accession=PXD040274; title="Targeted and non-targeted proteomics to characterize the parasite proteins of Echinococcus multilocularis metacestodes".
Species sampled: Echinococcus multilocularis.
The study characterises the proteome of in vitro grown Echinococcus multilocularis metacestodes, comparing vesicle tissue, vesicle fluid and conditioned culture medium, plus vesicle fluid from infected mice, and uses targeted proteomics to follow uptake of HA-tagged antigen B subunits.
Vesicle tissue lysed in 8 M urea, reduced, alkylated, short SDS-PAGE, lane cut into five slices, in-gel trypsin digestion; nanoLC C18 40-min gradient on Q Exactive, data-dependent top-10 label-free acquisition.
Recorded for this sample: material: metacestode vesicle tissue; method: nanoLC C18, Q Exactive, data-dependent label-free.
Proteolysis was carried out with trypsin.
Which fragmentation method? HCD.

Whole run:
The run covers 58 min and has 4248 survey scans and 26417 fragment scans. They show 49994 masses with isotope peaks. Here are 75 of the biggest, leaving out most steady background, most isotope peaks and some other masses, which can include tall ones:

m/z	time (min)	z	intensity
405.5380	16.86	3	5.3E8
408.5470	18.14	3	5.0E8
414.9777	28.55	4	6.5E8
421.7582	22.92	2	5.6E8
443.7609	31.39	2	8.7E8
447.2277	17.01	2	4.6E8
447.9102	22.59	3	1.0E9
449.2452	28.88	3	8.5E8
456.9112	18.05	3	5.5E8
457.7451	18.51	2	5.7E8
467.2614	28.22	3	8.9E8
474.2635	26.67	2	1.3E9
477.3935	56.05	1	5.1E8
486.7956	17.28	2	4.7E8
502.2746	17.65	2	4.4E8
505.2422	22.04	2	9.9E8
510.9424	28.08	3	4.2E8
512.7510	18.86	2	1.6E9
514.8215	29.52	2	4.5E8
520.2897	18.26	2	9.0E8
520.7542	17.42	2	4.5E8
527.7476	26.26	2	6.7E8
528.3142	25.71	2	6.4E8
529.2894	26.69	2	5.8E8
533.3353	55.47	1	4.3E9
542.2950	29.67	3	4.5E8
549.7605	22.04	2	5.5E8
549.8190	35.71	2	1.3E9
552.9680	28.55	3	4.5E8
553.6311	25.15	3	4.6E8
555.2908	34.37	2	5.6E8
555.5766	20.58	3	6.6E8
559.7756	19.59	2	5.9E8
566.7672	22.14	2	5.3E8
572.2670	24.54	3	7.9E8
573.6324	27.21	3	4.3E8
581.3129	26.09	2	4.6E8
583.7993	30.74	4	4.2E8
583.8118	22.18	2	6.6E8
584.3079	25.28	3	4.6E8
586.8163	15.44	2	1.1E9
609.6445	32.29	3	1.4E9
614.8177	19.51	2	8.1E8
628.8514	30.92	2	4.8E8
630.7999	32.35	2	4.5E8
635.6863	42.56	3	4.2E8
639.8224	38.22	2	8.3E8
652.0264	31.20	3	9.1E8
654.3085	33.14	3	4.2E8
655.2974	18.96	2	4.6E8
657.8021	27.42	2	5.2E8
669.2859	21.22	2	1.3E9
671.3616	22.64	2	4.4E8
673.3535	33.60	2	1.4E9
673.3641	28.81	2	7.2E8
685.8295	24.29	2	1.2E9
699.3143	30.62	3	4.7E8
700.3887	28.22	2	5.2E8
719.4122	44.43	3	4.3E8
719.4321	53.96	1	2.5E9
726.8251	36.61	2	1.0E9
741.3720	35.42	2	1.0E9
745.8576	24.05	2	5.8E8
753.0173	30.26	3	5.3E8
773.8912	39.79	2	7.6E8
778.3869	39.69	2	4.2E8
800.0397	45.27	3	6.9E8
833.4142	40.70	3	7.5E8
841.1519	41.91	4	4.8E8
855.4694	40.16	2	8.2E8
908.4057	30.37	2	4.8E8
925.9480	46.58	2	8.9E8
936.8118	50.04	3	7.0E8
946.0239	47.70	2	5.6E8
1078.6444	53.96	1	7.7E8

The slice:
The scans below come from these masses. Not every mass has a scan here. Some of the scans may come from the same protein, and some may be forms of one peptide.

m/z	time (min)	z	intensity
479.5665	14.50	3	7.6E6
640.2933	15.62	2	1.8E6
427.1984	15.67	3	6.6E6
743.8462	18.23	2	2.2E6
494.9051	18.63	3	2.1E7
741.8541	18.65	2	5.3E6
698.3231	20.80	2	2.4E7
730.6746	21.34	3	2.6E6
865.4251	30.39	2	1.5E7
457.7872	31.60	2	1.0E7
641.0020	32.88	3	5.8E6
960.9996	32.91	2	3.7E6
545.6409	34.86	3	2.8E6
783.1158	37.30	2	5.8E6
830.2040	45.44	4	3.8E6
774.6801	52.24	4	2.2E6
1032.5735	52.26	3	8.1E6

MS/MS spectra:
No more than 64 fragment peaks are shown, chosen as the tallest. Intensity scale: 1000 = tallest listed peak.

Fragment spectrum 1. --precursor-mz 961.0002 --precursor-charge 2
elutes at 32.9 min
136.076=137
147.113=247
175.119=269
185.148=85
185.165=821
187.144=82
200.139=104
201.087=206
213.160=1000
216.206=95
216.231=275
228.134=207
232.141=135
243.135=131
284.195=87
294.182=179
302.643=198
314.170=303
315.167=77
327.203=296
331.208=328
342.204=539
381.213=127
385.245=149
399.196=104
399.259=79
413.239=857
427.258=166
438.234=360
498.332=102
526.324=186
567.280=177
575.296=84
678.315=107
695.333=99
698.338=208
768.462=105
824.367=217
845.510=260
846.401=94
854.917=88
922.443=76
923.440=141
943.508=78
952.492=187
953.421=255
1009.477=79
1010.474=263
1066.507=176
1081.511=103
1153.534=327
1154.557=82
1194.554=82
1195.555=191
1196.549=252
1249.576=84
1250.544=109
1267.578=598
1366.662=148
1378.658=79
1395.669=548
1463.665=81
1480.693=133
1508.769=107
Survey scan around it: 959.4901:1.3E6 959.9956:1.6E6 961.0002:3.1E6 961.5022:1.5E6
Suggested sequence: VLEAIKNSIEEQEGSFK 0.99
Fragment annotation: y1 = 147.113; y2 = 294.182; y3 = 381.213; y4 = 438.234; y5 = 567.280; y6 = 695.333; y7 = 824.367; y8 = 953.421; y9 = 1066.507; y10 = 1153.534; y11 = 1267.578; y12 = 1395.669; y12^2 = 698.338; y13 = 1508.769; y15^2 = 854.917; b2 = 213.160; b3 = 342.204; b4 = 413.239; b5 = 526.324; b7 = 768.462; y6-17 = 678.315; y11-18 = 1249.576; y11-17 = 1250.544; y12-17 = 1378.658; y15-17^2 = 846.401; a2 = 185.165; a4 = 385.245; a5 = 498.332; parent-17^2 = 952.492; EA internal = 201.087; LE internal = 243.135; LEA internal = 314.170; NSI internal = 315.167; LEAI internal = 427.258

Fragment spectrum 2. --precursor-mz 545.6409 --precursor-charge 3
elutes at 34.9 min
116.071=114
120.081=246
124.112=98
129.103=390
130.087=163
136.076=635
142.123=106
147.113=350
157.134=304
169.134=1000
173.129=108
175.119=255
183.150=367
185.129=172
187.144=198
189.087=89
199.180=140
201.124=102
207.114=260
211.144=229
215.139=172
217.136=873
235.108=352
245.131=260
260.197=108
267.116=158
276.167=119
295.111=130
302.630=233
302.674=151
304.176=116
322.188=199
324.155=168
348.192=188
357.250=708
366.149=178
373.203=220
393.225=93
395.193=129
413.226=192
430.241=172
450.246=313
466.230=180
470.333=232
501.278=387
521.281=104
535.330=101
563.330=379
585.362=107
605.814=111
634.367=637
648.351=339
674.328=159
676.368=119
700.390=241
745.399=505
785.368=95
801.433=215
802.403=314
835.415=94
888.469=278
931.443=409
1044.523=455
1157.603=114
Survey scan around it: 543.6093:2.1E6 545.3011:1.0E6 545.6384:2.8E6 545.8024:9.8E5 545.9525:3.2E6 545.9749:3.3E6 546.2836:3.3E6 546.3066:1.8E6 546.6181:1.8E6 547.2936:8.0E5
Suggested sequence: ALHAGLALSTDDLPIK 0.99
Fragment annotation: y1 = 147.113; y2 = 260.197; y3 = 357.250; y4 = 470.333; y5 = 585.362; y6 = 700.390; y7 = 801.433; y8 = 888.469; y9^2 = 501.278; b2 = 185.129; b3 = 322.188; b4 = 393.225; b5 = 450.246; b6 = 563.330; b7 = 634.367; y1-18 = 129.103; y1-17 = 130.087; b3-18 = 304.176; a2 = 157.134

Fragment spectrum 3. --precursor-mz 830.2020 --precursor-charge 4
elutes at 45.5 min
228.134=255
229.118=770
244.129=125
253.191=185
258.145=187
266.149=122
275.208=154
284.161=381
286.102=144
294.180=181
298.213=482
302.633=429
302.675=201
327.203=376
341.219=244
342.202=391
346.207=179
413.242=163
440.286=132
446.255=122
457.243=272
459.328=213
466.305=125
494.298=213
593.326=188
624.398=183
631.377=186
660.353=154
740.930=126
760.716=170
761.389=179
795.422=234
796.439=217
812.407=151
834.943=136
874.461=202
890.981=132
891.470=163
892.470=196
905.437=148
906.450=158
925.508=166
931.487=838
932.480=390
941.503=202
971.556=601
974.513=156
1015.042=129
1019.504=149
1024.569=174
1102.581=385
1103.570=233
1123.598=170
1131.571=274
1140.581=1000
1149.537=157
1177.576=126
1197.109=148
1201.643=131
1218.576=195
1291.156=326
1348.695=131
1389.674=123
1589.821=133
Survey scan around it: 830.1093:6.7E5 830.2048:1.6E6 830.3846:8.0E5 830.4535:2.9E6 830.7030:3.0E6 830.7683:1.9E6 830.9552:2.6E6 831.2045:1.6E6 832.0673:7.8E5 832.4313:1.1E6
Suggested sequence: LAIVNLISTLPQLRPSPDEESLGGGEGDALKK 0.90
Fragment annotation: y2 = 275.208; y4 = 459.328; y6 = 631.377; y9 = 874.461; y10 = 931.487; y14 = 1389.674; y22^2 = 1140.581; y22^3 = 760.716; y23^2 = 1197.109; y25^2 = 1291.156; y28^3 = 974.513; b3 = 298.213; b6 = 624.398; y10-18^2 = 457.243; y20-17^2 = 1019.504; y22-18^2 = 1131.571; b5-17 = 494.298; LGG internal = 228.134; SLG internal = 258.145; IVN internal = 327.203; NLI internal = 341.219; IVNL internal = 440.286

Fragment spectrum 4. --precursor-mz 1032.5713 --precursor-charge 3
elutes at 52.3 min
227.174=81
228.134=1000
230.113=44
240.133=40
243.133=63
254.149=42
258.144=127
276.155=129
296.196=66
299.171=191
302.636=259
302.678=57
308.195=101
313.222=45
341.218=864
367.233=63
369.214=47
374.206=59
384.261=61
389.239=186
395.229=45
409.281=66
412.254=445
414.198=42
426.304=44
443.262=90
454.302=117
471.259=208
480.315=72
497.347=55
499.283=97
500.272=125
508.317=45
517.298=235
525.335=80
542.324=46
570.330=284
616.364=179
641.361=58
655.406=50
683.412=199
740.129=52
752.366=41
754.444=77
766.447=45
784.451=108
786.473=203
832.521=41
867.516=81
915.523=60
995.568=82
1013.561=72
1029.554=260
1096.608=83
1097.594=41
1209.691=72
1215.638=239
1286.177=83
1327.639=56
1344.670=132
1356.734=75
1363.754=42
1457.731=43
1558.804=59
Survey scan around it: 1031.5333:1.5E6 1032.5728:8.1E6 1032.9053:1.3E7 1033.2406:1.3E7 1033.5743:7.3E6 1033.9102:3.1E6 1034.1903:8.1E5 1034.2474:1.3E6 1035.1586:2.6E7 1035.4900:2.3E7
Suggested sequence: INLIAPPLYVLTTQTLEWNEGLVQLEK 0.99
Fragment annotation: y2 = 276.155; y3 = 389.239; y4 = 517.298; y5 = 616.364; y7 = 786.473; y8 = 915.523; y9 = 1029.554; y10 = 1215.638; y11 = 1344.670; y13 = 1558.804; y22^2 = 1286.177; b2 = 228.134; b3 = 341.218; b4 = 454.302; b5 = 525.335; b8 = 832.521; y2-18 = 258.144; y4-18 = 499.283; y4-17 = 500.272; y11-17 = 1327.639; b5-17 = 508.317; a3 = 313.222; a4 = 426.304; a5 = 497.347; LI internal = 227.174; TQ internal = 230.113; LE internal = 243.133; PPL internal = 308.195; PLY internal = 374.206; NLIA internal = 412.254; NEGL internal = 414.198; PPLY internal = 471.259; PPLYV internal = 570.330; PPLYVL internal = 683.412

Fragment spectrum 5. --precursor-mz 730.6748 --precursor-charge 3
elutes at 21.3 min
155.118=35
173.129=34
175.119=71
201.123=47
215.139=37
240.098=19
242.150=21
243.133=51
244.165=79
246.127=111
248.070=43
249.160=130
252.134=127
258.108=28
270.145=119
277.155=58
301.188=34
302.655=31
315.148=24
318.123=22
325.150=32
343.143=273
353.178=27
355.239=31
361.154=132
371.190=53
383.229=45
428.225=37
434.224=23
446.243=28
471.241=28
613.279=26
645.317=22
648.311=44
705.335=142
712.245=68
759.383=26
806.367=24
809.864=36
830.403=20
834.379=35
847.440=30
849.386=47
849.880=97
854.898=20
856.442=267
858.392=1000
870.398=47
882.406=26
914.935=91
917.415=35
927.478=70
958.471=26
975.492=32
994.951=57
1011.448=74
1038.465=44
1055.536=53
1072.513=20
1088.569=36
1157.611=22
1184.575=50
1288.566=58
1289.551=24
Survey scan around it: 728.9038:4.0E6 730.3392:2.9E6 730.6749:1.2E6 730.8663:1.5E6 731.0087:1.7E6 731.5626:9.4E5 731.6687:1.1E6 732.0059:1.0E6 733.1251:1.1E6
Suggested sequence: LSC[Carbamidomethyl]IPSSRPNNEEPSSVC[Carbamidomethyl]R as its M+1 isotope 0.99
Fragment annotation: y1 = 175.119; y6 = 705.335; y7 = 834.379; y11 = 1288.566; y14^2 = 809.864; y15^2 = 858.392; y16^2 = 914.935; y17^2 = 994.951; y18^2 = 1038.465; b2 = 201.123; b3 = 361.154; y2-17 = 318.123; y15-18^2 = 849.386; y15-17^2 = 849.880; b3-18 = 343.143; a2 = 173.129; SC[Carbamidomethyl] internal = 248.070; PSSV internal = 371.190; PSSR internal = 428.225

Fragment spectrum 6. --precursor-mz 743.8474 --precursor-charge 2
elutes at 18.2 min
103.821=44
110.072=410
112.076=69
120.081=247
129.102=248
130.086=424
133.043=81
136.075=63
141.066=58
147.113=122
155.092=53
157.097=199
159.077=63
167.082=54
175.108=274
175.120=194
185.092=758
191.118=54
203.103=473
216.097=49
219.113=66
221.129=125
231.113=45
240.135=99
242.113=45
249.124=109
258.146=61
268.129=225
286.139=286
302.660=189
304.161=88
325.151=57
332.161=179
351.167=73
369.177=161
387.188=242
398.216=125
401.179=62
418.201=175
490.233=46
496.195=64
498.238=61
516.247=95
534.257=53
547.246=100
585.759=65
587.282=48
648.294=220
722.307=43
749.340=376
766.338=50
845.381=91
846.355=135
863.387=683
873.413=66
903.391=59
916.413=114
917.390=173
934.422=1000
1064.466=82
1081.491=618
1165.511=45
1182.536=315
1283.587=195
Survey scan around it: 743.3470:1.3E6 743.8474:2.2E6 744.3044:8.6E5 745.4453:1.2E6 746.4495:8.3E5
Suggested sequence: TTTTFANTTENER as its M+1 isotope 0.99
Fragment annotation: y1 = 175.120; y2 = 304.161; y3 = 418.201; y4 = 547.246; y5 = 648.294; y6 = 749.340; y7 = 863.387; y8 = 934.422; y9 = 1081.491; y11 = 1283.587; b2 = 203.103; b11 = 1182.536; y3-17 = 401.179; y7-18 = 845.381; y7-17 = 846.355; y8-18 = 916.413; y8-17 = 917.390; y9-17 = 1064.466; b2-18 = 185.092; b3-18 = 286.139; b4-18 = 387.188; b5-18 = 534.257; b11-17 = 1165.511; a2 = 175.108; FA-28 internal = 191.118; NT internal = 216.097; FA internal = 219.113; TF-28 internal = 221.129; TF-18 internal = 231.113; TF internal = 249.124; immonium F = 120.081

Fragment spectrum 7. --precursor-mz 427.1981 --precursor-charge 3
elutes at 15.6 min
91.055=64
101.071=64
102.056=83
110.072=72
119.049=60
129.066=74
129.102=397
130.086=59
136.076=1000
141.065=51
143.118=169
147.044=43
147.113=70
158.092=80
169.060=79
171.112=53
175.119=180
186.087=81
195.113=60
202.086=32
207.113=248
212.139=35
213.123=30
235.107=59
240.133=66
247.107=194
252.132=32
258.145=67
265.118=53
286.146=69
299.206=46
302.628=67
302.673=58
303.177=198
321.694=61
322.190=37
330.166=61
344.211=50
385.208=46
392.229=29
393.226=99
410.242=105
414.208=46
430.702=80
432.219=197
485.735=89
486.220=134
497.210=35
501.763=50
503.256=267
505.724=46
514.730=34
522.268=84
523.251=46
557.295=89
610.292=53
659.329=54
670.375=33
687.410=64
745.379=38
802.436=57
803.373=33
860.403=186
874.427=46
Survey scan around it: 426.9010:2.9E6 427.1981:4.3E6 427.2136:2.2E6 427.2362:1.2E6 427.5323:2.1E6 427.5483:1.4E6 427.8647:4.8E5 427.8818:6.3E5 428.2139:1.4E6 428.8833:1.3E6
Suggested sequence: YAGQGGSHEAFR 0.99
Fragment annotation: y1 = 175.119; y2 = 322.190; y3 = 393.226; y4 = 522.268; y5 = 659.329; y5^2 = 330.166; y7 = 803.373; y8 = 860.403; y8^2 = 430.702; y10^2 = 523.251; b2 = 235.107; y1-17 = 158.092; y9-18^2 = 485.735; y9-17^2 = 486.220; y10-17^2 = 514.730; a2 = 207.113; AG internal = 129.066; GQ internal = 186.087; immonium Q = 101.071; immonium E = 102.056; immonium H = 110.072; immonium Y = 136.076

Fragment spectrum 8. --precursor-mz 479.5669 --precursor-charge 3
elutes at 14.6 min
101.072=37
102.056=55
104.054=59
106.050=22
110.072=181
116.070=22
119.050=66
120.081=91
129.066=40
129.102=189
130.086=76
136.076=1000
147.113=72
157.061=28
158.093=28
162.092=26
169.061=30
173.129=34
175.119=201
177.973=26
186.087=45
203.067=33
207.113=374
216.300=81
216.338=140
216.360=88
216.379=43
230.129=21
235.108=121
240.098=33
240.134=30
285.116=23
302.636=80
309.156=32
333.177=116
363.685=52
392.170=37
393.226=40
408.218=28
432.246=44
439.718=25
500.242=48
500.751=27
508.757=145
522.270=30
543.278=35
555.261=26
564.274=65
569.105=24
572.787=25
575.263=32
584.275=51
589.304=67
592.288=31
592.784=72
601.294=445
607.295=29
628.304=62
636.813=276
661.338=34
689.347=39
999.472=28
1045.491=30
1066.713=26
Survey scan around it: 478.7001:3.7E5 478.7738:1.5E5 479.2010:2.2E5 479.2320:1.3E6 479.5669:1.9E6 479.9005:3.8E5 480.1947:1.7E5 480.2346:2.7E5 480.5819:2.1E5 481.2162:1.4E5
Suggested sequence: YAGQGGSHEAFRR as its M+1 isotope 0.99
Fragment annotation: y1 = 175.119; y6^2 = 408.218; y9^2 = 508.757; y10^2 = 572.787; y11^2 = 601.294; y12^2 = 636.813; b2 = 235.108; y1-17 = 158.093; y5-17 = 661.338; y9-17 = 999.472; y9-17^2 = 500.242; y10-17^2 = 564.274; y11-18^2 = 592.288; y11-17^2 = 592.784; y12-17^2 = 628.304; a2 = 207.113; AG internal = 129.066; GQ internal = 186.087; immonium Q = 101.072; immonium E = 102.056; immonium H = 110.072; immonium F = 120.081; immonium Y = 136.076

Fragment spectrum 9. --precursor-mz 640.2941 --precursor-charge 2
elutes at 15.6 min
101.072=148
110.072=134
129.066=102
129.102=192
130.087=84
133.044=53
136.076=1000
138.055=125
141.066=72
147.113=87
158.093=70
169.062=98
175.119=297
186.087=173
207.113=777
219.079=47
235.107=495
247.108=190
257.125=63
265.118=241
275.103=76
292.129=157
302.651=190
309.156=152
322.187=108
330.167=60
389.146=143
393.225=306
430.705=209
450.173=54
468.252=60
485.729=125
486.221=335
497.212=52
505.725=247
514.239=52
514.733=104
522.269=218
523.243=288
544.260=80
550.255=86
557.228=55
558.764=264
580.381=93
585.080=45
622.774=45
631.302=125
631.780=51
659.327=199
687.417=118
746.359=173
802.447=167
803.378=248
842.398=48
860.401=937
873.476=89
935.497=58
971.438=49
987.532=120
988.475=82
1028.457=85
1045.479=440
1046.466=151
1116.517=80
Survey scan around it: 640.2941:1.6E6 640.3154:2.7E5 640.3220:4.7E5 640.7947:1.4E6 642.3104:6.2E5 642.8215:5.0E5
Same neutral mass as scan 7, at another charge and at about the same time. The peaks in common include scan 7's y2, y3, y4, y5, y7, y8, y8^2 and y10^2.
Suggested sequence: YAGQGGSHEAFR 0.99
Fragment annotation: y1 = 175.119; y2 = 322.187; y3 = 393.225; y4 = 522.269; y5 = 659.327; y6 = 746.359; y7 = 803.378; y8 = 860.401; y8^2 = 430.705; y10 = 1045.479; y10^2 = 523.243; y11 = 1116.517; y11^2 = 558.764; b2 = 235.107; b3 = 292.129; y1-17 = 158.093; y8-18 = 842.398; y9-17 = 971.438; y9-18^2 = 485.729; y9-17^2 = 486.221; y10-17 = 1028.457; y10-18^2 = 514.239; y10-17^2 = 514.733; y11-17^2 = 550.255; a2 = 207.113; parent-17^2 = 631.780; AG internal = 129.066; GQ internal = 186.087; AGQ internal = 257.125; immonium Q = 101.072; immonium H = 110.072; immonium Y = 136.076

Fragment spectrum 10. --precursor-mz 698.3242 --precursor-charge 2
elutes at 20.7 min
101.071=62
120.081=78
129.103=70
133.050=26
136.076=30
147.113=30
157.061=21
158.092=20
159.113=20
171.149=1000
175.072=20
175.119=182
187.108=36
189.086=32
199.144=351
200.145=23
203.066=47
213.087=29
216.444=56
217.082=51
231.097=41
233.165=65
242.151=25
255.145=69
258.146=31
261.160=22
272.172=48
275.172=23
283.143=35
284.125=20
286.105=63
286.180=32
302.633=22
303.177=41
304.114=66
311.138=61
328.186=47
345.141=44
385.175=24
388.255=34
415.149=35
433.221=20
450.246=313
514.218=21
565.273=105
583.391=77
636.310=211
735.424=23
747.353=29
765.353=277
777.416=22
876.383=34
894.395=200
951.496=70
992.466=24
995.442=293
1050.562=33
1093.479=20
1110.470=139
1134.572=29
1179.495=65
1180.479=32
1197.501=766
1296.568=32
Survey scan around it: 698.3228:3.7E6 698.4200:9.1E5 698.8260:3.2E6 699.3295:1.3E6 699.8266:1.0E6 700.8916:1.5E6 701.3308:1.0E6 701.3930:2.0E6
Suggested sequence: VVSDTEEADFQR 0.99
Fragment annotation: y1 = 175.119; y2 = 303.177; y3 = 450.246; y4 = 565.273; y5 = 636.310; y6 = 765.353; y7 = 894.395; y8 = 995.442; y9 = 1110.470; y10 = 1197.501; y11 = 1296.568; b2 = 199.144; b3 = 286.180; y1-17 = 158.092; y3-17 = 433.221; y7-18 = 876.383; y10-18 = 1179.495; y10-17 = 1180.479; a2 = 171.149; VS-28 internal = 159.113; SD-28 internal = 175.072; VS internal = 187.108; DT-28 internal = 189.086; SD internal = 203.066; TE-18 internal = 213.087; DT internal = 217.082; TE internal = 231.097; SDT-18 internal = 286.105; SDT internal = 304.114; immonium Q = 101.071; immonium F = 120.081

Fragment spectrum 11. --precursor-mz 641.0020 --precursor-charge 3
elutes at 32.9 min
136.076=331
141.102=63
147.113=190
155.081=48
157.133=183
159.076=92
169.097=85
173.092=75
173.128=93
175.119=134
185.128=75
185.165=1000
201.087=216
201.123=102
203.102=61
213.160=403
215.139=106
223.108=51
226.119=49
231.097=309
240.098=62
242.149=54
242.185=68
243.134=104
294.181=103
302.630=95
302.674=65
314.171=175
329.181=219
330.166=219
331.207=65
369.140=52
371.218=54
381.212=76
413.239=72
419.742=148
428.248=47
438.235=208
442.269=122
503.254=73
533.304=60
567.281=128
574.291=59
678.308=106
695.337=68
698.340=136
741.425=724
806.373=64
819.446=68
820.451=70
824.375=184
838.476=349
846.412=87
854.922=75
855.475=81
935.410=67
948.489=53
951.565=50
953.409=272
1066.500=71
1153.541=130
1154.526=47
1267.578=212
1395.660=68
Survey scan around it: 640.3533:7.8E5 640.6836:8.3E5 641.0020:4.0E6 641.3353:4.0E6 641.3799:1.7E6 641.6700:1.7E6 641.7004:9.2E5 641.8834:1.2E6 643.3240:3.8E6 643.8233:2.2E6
Same neutral mass as scan 1, at another charge and at about the same time. The peaks in common include that scan's y7, y8, y9, y10, y11, y12, y12^2 and y15^2.
Suggested sequence: VLEAIKNSIEEQEGSFK 0.99
Fragment annotation: y1 = 147.113; y2 = 294.181; y3 = 381.212; y4 = 438.235; y5 = 567.281; y6 = 695.337; y7 = 824.375; y8 = 953.409; y9 = 1066.500; y10 = 1153.541; y11 = 1267.578; y12 = 1395.660; y12^2 = 698.340; y15^2 = 854.922; b2 = 213.160; b4 = 413.239; b8^2 = 428.248; y6-17 = 678.308; y7-18 = 806.373; y8-18 = 935.410; y15-17^2 = 846.412; b8-17 = 838.476; b8-17^2 = 419.742; b9-17 = 951.565; a2 = 185.165; AI-28 internal = 157.133; EA-28 internal = 173.092; SI-28 internal = 173.128; AI internal = 185.128; EA internal = 201.087; SI internal = 201.123; LE-28 internal = 215.139; IK internal = 242.185; LE internal = 243.134; LEA internal = 314.171; SIE internal = 330.166; EAIK internal = 442.269

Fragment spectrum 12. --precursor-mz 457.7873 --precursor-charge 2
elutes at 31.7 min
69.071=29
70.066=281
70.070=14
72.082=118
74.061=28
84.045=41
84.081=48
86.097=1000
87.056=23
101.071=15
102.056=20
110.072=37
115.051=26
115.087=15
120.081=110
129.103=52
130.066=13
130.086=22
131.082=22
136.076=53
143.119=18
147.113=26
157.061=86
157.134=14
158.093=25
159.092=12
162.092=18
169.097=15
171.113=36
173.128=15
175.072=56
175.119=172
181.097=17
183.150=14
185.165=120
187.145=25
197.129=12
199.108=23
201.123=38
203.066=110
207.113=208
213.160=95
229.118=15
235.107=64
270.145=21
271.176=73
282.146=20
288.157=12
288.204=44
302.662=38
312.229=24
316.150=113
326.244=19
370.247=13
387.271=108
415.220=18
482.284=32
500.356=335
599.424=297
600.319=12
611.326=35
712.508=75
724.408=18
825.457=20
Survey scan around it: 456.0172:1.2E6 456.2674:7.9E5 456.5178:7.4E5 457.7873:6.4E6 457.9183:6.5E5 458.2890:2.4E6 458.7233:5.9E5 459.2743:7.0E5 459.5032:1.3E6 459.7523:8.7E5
Suggested sequence: SDIVLVIR 0.99
Fragment annotation: y1 = 175.119; y2 = 288.204; y3 = 387.271; y4 = 500.356; y5 = 599.424; y6 = 712.508; b2 = 203.066; b3 = 316.150; b4 = 415.220; y1-17 = 158.093; y2-17 = 271.176; y3-17 = 370.247; a2 = 175.072; a3 = 288.157; IV-28 internal = 185.165; DI-28 internal = 201.123; IV internal = 213.160; DI internal = 229.118; VLV internal = 312.229; IVL internal = 326.244; immonium V = 72.082; immonium L/I = 86.097

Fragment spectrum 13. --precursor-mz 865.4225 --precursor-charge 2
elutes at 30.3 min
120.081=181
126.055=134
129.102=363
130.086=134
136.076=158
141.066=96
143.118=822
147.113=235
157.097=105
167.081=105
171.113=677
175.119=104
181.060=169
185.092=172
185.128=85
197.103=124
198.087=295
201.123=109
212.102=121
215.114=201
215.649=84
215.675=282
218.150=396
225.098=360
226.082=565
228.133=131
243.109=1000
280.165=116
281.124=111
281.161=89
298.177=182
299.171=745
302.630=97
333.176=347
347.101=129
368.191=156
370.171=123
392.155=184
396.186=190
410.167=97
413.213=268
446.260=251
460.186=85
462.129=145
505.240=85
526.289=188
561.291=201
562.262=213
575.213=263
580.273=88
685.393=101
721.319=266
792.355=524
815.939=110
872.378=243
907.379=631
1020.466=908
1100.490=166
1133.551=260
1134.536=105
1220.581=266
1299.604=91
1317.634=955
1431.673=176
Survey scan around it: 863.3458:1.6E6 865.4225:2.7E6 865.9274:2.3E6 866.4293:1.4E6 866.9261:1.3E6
Suggested sequence: AVQNPSILDAC[Carbamidomethyl]DIDAK 0.99
Fragment annotation: y1 = 147.113; y2 = 218.150; y3 = 333.176; y4 = 446.260; y5 = 561.291; y6 = 721.319; y7 = 792.355; y8 = 907.379; y9 = 1020.466; y10 = 1133.551; y11 = 1220.581; y12 = 1317.634; y13 = 1431.673; b2 = 171.113; b3 = 299.171; b4 = 413.213; y1-18 = 129.102; y1-17 = 130.086; y2-17 = 201.123; b3-18 = 281.161; b4-17 = 396.186; b6-17 = 580.273; a2 = 143.118; PS-28 internal = 157.097; PS-18 internal = 167.081; PS internal = 185.092; NP internal = 212.102; QN-28 internal = 215.114; VQ internal = 228.133; QN internal = 243.109; PSI-18 internal = 280.165; PSI internal = 298.177; DAC[Carbamidomethyl] internal = 347.101; LDAC[Carbamidomethyl] internal = 460.186; DAC[Carbamidomethyl]D internal = 462.129; PSILD internal = 526.289

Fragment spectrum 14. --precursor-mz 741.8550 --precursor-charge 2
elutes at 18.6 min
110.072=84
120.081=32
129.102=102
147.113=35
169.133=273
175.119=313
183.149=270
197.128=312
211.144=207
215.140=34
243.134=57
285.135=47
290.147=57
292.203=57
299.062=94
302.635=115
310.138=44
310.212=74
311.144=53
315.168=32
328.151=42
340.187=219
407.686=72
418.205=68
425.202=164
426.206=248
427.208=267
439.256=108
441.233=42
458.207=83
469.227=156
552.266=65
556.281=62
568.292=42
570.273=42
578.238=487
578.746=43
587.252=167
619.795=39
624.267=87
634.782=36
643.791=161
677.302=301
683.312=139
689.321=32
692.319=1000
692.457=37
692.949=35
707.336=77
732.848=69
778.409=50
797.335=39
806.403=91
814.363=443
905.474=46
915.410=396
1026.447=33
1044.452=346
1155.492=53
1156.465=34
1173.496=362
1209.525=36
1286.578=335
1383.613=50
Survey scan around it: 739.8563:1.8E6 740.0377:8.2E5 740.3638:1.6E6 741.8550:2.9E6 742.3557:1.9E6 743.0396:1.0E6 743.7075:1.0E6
Suggested sequence: VPLEETHVC[Carbamidomethyl]QDR 0.99
Fragment annotation: y1 = 175.119; y2 = 290.147; y3 = 418.205; y4 = 578.238; y5 = 677.302; y6 = 814.363; y6^2 = 407.686; y7 = 915.410; y7^2 = 458.207; y8 = 1044.452; y9 = 1173.496; y9^2 = 587.252; y10 = 1286.578; y10^2 = 643.791; y11^2 = 692.319; b2 = 197.128; b3 = 310.212; b4 = 439.256; b5 = 568.292; b7 = 806.403; b8 = 905.474; y6-17 = 797.335; y8-18 = 1026.447; y9-18 = 1155.492; y9-17 = 1156.465; y10-18^2 = 634.782; y11-18^2 = 683.312; b3-18 = 292.203; a2 = 169.133; a7 = 778.409; parent-18^2 = 732.848; PL-28 internal = 183.149; PL internal = 211.144; LE-28 internal = 215.140; LE internal = 243.134; PLE internal = 340.187; PLEE internal = 469.227; PLEET internal = 570.273; PLEETH internal = 707.336; immonium H = 110.072

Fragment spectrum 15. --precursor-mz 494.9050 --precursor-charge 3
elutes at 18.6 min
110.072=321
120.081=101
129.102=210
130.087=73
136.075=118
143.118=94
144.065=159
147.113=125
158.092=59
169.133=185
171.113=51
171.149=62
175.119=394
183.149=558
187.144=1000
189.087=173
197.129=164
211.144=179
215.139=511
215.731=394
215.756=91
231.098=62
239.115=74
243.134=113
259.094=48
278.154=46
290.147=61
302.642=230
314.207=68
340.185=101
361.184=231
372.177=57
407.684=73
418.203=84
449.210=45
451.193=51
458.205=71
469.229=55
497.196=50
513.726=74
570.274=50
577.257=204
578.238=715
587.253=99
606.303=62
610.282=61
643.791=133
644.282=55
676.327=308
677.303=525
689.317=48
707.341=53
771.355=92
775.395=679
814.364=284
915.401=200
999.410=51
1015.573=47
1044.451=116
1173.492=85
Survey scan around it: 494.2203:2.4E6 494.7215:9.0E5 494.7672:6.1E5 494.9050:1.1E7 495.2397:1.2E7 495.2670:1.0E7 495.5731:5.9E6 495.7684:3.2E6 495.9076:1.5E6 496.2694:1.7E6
Same neutral mass as scan 14, in a different charge state and at about the same time. Shared peaks include scan 14's y6, y6^2, y7, y7^2, y8, y9, y9^2 and y10^2.
Suggested sequence: VPLEETHVC[Carbamidomethyl]QDR 0.99
Fragment annotation: y1 = 175.119; y2 = 290.147; y3 = 418.203; y4 = 578.238; y5 = 677.303; y6 = 814.364; y6^2 = 407.684; y7 = 915.401; y7^2 = 458.205; y8 = 1044.451; y9 = 1173.492; y9^2 = 587.253; y10^2 = 643.791; b2 = 197.129; y1-17 = 158.092; y7-18^2 = 449.210; y8-18^2 = 513.726; a2 = 169.133; PLE internal = 340.185; LEE internal = 372.177; PLEE internal = 469.229; EETH internal = 497.196; PLEET internal = 570.274; immonium H = 110.072
Further peaks fit a co-eluting peptide: TIVVTDGER (2+, m/z 495.27): b2 = 215.139; b3 = 314.207; y3 = 361.184; y5 = 577.257; y6 = 676.327; y7 = 775.395

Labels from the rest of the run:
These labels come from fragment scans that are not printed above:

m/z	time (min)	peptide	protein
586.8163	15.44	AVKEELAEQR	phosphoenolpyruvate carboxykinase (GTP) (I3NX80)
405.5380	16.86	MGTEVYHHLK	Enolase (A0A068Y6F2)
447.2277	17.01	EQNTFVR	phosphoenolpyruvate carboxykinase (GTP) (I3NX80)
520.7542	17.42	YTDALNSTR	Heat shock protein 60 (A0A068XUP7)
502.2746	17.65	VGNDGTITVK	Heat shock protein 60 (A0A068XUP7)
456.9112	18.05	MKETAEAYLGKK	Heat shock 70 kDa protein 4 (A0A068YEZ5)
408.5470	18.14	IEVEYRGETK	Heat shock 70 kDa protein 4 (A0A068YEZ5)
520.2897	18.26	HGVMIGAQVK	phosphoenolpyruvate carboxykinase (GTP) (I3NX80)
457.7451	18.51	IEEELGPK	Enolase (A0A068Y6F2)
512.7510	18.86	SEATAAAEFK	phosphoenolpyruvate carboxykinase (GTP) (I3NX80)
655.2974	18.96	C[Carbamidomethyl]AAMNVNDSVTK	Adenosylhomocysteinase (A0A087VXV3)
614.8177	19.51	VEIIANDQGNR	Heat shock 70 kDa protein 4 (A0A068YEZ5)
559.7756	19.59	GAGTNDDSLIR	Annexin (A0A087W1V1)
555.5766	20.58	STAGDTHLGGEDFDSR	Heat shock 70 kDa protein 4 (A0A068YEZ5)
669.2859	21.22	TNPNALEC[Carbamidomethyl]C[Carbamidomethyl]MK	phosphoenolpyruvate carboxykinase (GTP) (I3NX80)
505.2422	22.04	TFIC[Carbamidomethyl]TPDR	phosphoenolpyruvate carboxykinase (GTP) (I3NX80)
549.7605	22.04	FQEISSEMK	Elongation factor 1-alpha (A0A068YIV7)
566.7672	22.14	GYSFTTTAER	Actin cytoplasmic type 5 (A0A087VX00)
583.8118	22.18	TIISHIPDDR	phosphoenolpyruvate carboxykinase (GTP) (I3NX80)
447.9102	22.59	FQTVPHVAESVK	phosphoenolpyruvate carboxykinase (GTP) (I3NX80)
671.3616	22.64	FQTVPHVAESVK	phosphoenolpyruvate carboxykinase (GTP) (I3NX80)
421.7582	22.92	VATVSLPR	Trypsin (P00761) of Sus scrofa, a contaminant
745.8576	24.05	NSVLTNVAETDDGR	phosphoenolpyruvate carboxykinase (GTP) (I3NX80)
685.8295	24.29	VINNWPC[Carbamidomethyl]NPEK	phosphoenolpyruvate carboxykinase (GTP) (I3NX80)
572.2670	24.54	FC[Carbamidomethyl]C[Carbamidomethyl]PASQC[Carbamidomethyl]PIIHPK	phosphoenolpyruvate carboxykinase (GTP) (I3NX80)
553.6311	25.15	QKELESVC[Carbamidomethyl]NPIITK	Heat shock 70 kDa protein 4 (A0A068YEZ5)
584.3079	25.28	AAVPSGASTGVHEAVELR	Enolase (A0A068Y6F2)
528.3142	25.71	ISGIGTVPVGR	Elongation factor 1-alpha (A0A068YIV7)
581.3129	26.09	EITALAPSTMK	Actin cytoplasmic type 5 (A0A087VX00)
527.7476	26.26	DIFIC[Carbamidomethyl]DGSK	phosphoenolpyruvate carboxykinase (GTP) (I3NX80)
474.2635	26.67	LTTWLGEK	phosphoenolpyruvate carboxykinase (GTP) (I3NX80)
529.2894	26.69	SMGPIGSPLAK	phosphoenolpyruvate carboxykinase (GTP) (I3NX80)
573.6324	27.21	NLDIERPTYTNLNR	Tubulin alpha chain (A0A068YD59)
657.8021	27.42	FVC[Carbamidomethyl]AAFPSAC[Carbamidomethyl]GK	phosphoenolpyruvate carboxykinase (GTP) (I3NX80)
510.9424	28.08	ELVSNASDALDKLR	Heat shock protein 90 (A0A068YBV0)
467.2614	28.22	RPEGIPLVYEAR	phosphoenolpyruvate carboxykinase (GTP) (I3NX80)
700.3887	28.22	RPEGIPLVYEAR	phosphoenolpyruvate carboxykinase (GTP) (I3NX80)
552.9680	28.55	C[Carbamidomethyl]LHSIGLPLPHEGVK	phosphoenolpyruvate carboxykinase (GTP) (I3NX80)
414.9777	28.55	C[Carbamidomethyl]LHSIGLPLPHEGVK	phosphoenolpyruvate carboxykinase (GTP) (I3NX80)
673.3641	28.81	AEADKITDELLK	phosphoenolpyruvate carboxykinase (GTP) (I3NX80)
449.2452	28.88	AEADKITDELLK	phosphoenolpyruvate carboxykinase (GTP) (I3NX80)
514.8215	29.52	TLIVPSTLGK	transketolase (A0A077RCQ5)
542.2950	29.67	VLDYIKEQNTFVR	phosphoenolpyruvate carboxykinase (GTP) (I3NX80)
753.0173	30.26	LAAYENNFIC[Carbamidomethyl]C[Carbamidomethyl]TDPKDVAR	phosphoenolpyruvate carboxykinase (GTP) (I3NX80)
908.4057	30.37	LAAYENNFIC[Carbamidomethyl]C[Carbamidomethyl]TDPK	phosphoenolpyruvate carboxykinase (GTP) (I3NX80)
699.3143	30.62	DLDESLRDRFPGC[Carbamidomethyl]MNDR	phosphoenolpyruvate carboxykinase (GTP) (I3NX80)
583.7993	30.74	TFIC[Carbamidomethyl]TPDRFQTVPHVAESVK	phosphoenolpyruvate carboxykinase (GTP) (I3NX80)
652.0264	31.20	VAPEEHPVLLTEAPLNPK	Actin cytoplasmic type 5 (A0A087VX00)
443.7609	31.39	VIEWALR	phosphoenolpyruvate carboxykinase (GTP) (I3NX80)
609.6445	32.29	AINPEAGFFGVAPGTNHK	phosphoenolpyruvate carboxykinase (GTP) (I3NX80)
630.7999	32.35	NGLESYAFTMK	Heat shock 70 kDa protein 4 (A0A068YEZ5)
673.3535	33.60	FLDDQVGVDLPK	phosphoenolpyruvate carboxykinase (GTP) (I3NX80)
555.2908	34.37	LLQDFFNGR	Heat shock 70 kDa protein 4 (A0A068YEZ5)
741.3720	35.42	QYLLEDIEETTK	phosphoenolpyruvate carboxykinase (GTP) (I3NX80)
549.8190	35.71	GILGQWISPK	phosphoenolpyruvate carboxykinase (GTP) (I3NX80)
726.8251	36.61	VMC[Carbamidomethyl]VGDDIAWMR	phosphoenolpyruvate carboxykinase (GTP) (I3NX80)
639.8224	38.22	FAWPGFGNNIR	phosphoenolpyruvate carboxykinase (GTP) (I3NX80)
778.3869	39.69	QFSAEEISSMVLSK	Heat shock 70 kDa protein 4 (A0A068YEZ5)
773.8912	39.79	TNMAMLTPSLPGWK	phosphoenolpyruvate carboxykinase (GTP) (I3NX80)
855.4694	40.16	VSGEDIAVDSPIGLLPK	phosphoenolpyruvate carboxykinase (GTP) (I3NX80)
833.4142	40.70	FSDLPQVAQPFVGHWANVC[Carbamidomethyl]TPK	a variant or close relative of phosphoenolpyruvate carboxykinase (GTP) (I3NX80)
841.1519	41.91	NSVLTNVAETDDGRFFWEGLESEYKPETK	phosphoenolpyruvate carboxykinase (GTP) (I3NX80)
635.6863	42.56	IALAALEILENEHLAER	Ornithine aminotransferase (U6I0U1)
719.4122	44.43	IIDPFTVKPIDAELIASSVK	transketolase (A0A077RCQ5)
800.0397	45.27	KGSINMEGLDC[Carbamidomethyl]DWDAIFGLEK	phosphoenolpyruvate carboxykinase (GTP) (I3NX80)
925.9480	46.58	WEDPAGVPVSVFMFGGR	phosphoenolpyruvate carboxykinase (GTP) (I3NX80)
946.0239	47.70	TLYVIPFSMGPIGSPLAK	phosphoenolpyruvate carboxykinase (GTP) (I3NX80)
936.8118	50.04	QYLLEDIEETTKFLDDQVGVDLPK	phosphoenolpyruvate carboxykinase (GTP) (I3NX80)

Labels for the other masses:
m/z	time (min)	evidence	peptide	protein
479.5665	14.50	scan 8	YAGQGGSHEAFRR as its M+1 isotope	Eukaryotic translation initiation factor 2 subunit 1 (A0A068Y2X8)
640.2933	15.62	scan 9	YAGQGGSHEAFR	Eukaryotic translation initiation factor 2 subunit 1 (A0A068Y2X8)
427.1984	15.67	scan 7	YAGQGGSHEAFR	Eukaryotic translation initiation factor 2 subunit 1 (A0A068Y2X8)
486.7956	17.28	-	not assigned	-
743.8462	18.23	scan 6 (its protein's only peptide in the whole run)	TTTTFANTTENER as its M+1 isotope	Serine:threonine protein phosphatase 6 (A0A087W039) (rests on one peptide)
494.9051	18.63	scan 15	VPLEETHVC[Carbamidomethyl]QDR	Eukaryotic translation initiation factor 2 subunit 1 (A0A068Y2X8)
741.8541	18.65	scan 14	VPLEETHVC[Carbamidomethyl]QDR	Eukaryotic translation initiation factor 2 subunit 1 (A0A068Y2X8)
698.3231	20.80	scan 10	VVSDTEEADFQR	Eukaryotic translation initiation factor 2 subunit 1 (A0A068Y2X8)
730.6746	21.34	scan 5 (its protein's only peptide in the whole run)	LSC[Carbamidomethyl]IPSSRPNNEEPSSVC[Carbamidomethyl]R as its M+1 isotope	Serine:threonine protein phosphatase 6 (A0A087W039) (rests on one peptide)
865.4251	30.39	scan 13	AVQNPSILDAC[Carbamidomethyl]DIDAK	Eukaryotic translation initiation factor 2 subunit 1 (A0A068Y2X8)
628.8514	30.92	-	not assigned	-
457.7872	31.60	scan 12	SDIVLVIR	Eukaryotic translation initiation factor 2 subunit 1 (A0A068Y2X8)
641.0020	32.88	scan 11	VLEAIKNSIEEQEGSFK	Eukaryotic translation initiation factor 2 subunit 1 (A0A068Y2X8)
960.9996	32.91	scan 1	VLEAIKNSIEEQEGSFK	Eukaryotic translation initiation factor 2 subunit 1 (A0A068Y2X8)
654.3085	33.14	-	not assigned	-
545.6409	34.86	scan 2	ALHAGLALSTDDLPIK	Eukaryotic translation initiation factor 2 subunit 1 (A0A068Y2X8)
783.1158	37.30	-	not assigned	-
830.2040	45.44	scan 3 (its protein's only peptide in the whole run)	LAIVNLISTLPQLRPSPDEESLGGGEGDALKK	Serine:threonine protein phosphatase 6 (A0A087W039) (rests on one peptide)
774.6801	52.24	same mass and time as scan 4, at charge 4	INLIAPPLYVLTTQTLEWNEGLVQLEK	Eukaryotic translation initiation factor 2 subunit 1 (A0A068Y2X8)
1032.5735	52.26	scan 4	INLIAPPLYVLTTQTLEWNEGLVQLEK	Eukaryotic translation initiation factor 2 subunit 1 (A0A068Y2X8)
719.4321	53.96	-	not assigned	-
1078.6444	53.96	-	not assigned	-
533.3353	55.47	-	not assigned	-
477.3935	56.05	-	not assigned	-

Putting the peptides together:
- Scans 1, 2, 4, 7, 8, 9, 10, 11, 12, 13, 14 and 15: 9 peptides of Eukaryotic translation initiation factor 2 subunit 1 (A0A068Y2X8). These scans cover residues 67-74, 89-100, 141-169, 209-268 and 275-286 of its 374 residues.
- Scans 3, 5 and 6: 3 peptides of Serine:threonine protein phosphatase 6 (EmuJ_000165050, A0A087W039). These scans cover residues 238-250, 404-435 and 546-564 of its 845 residues.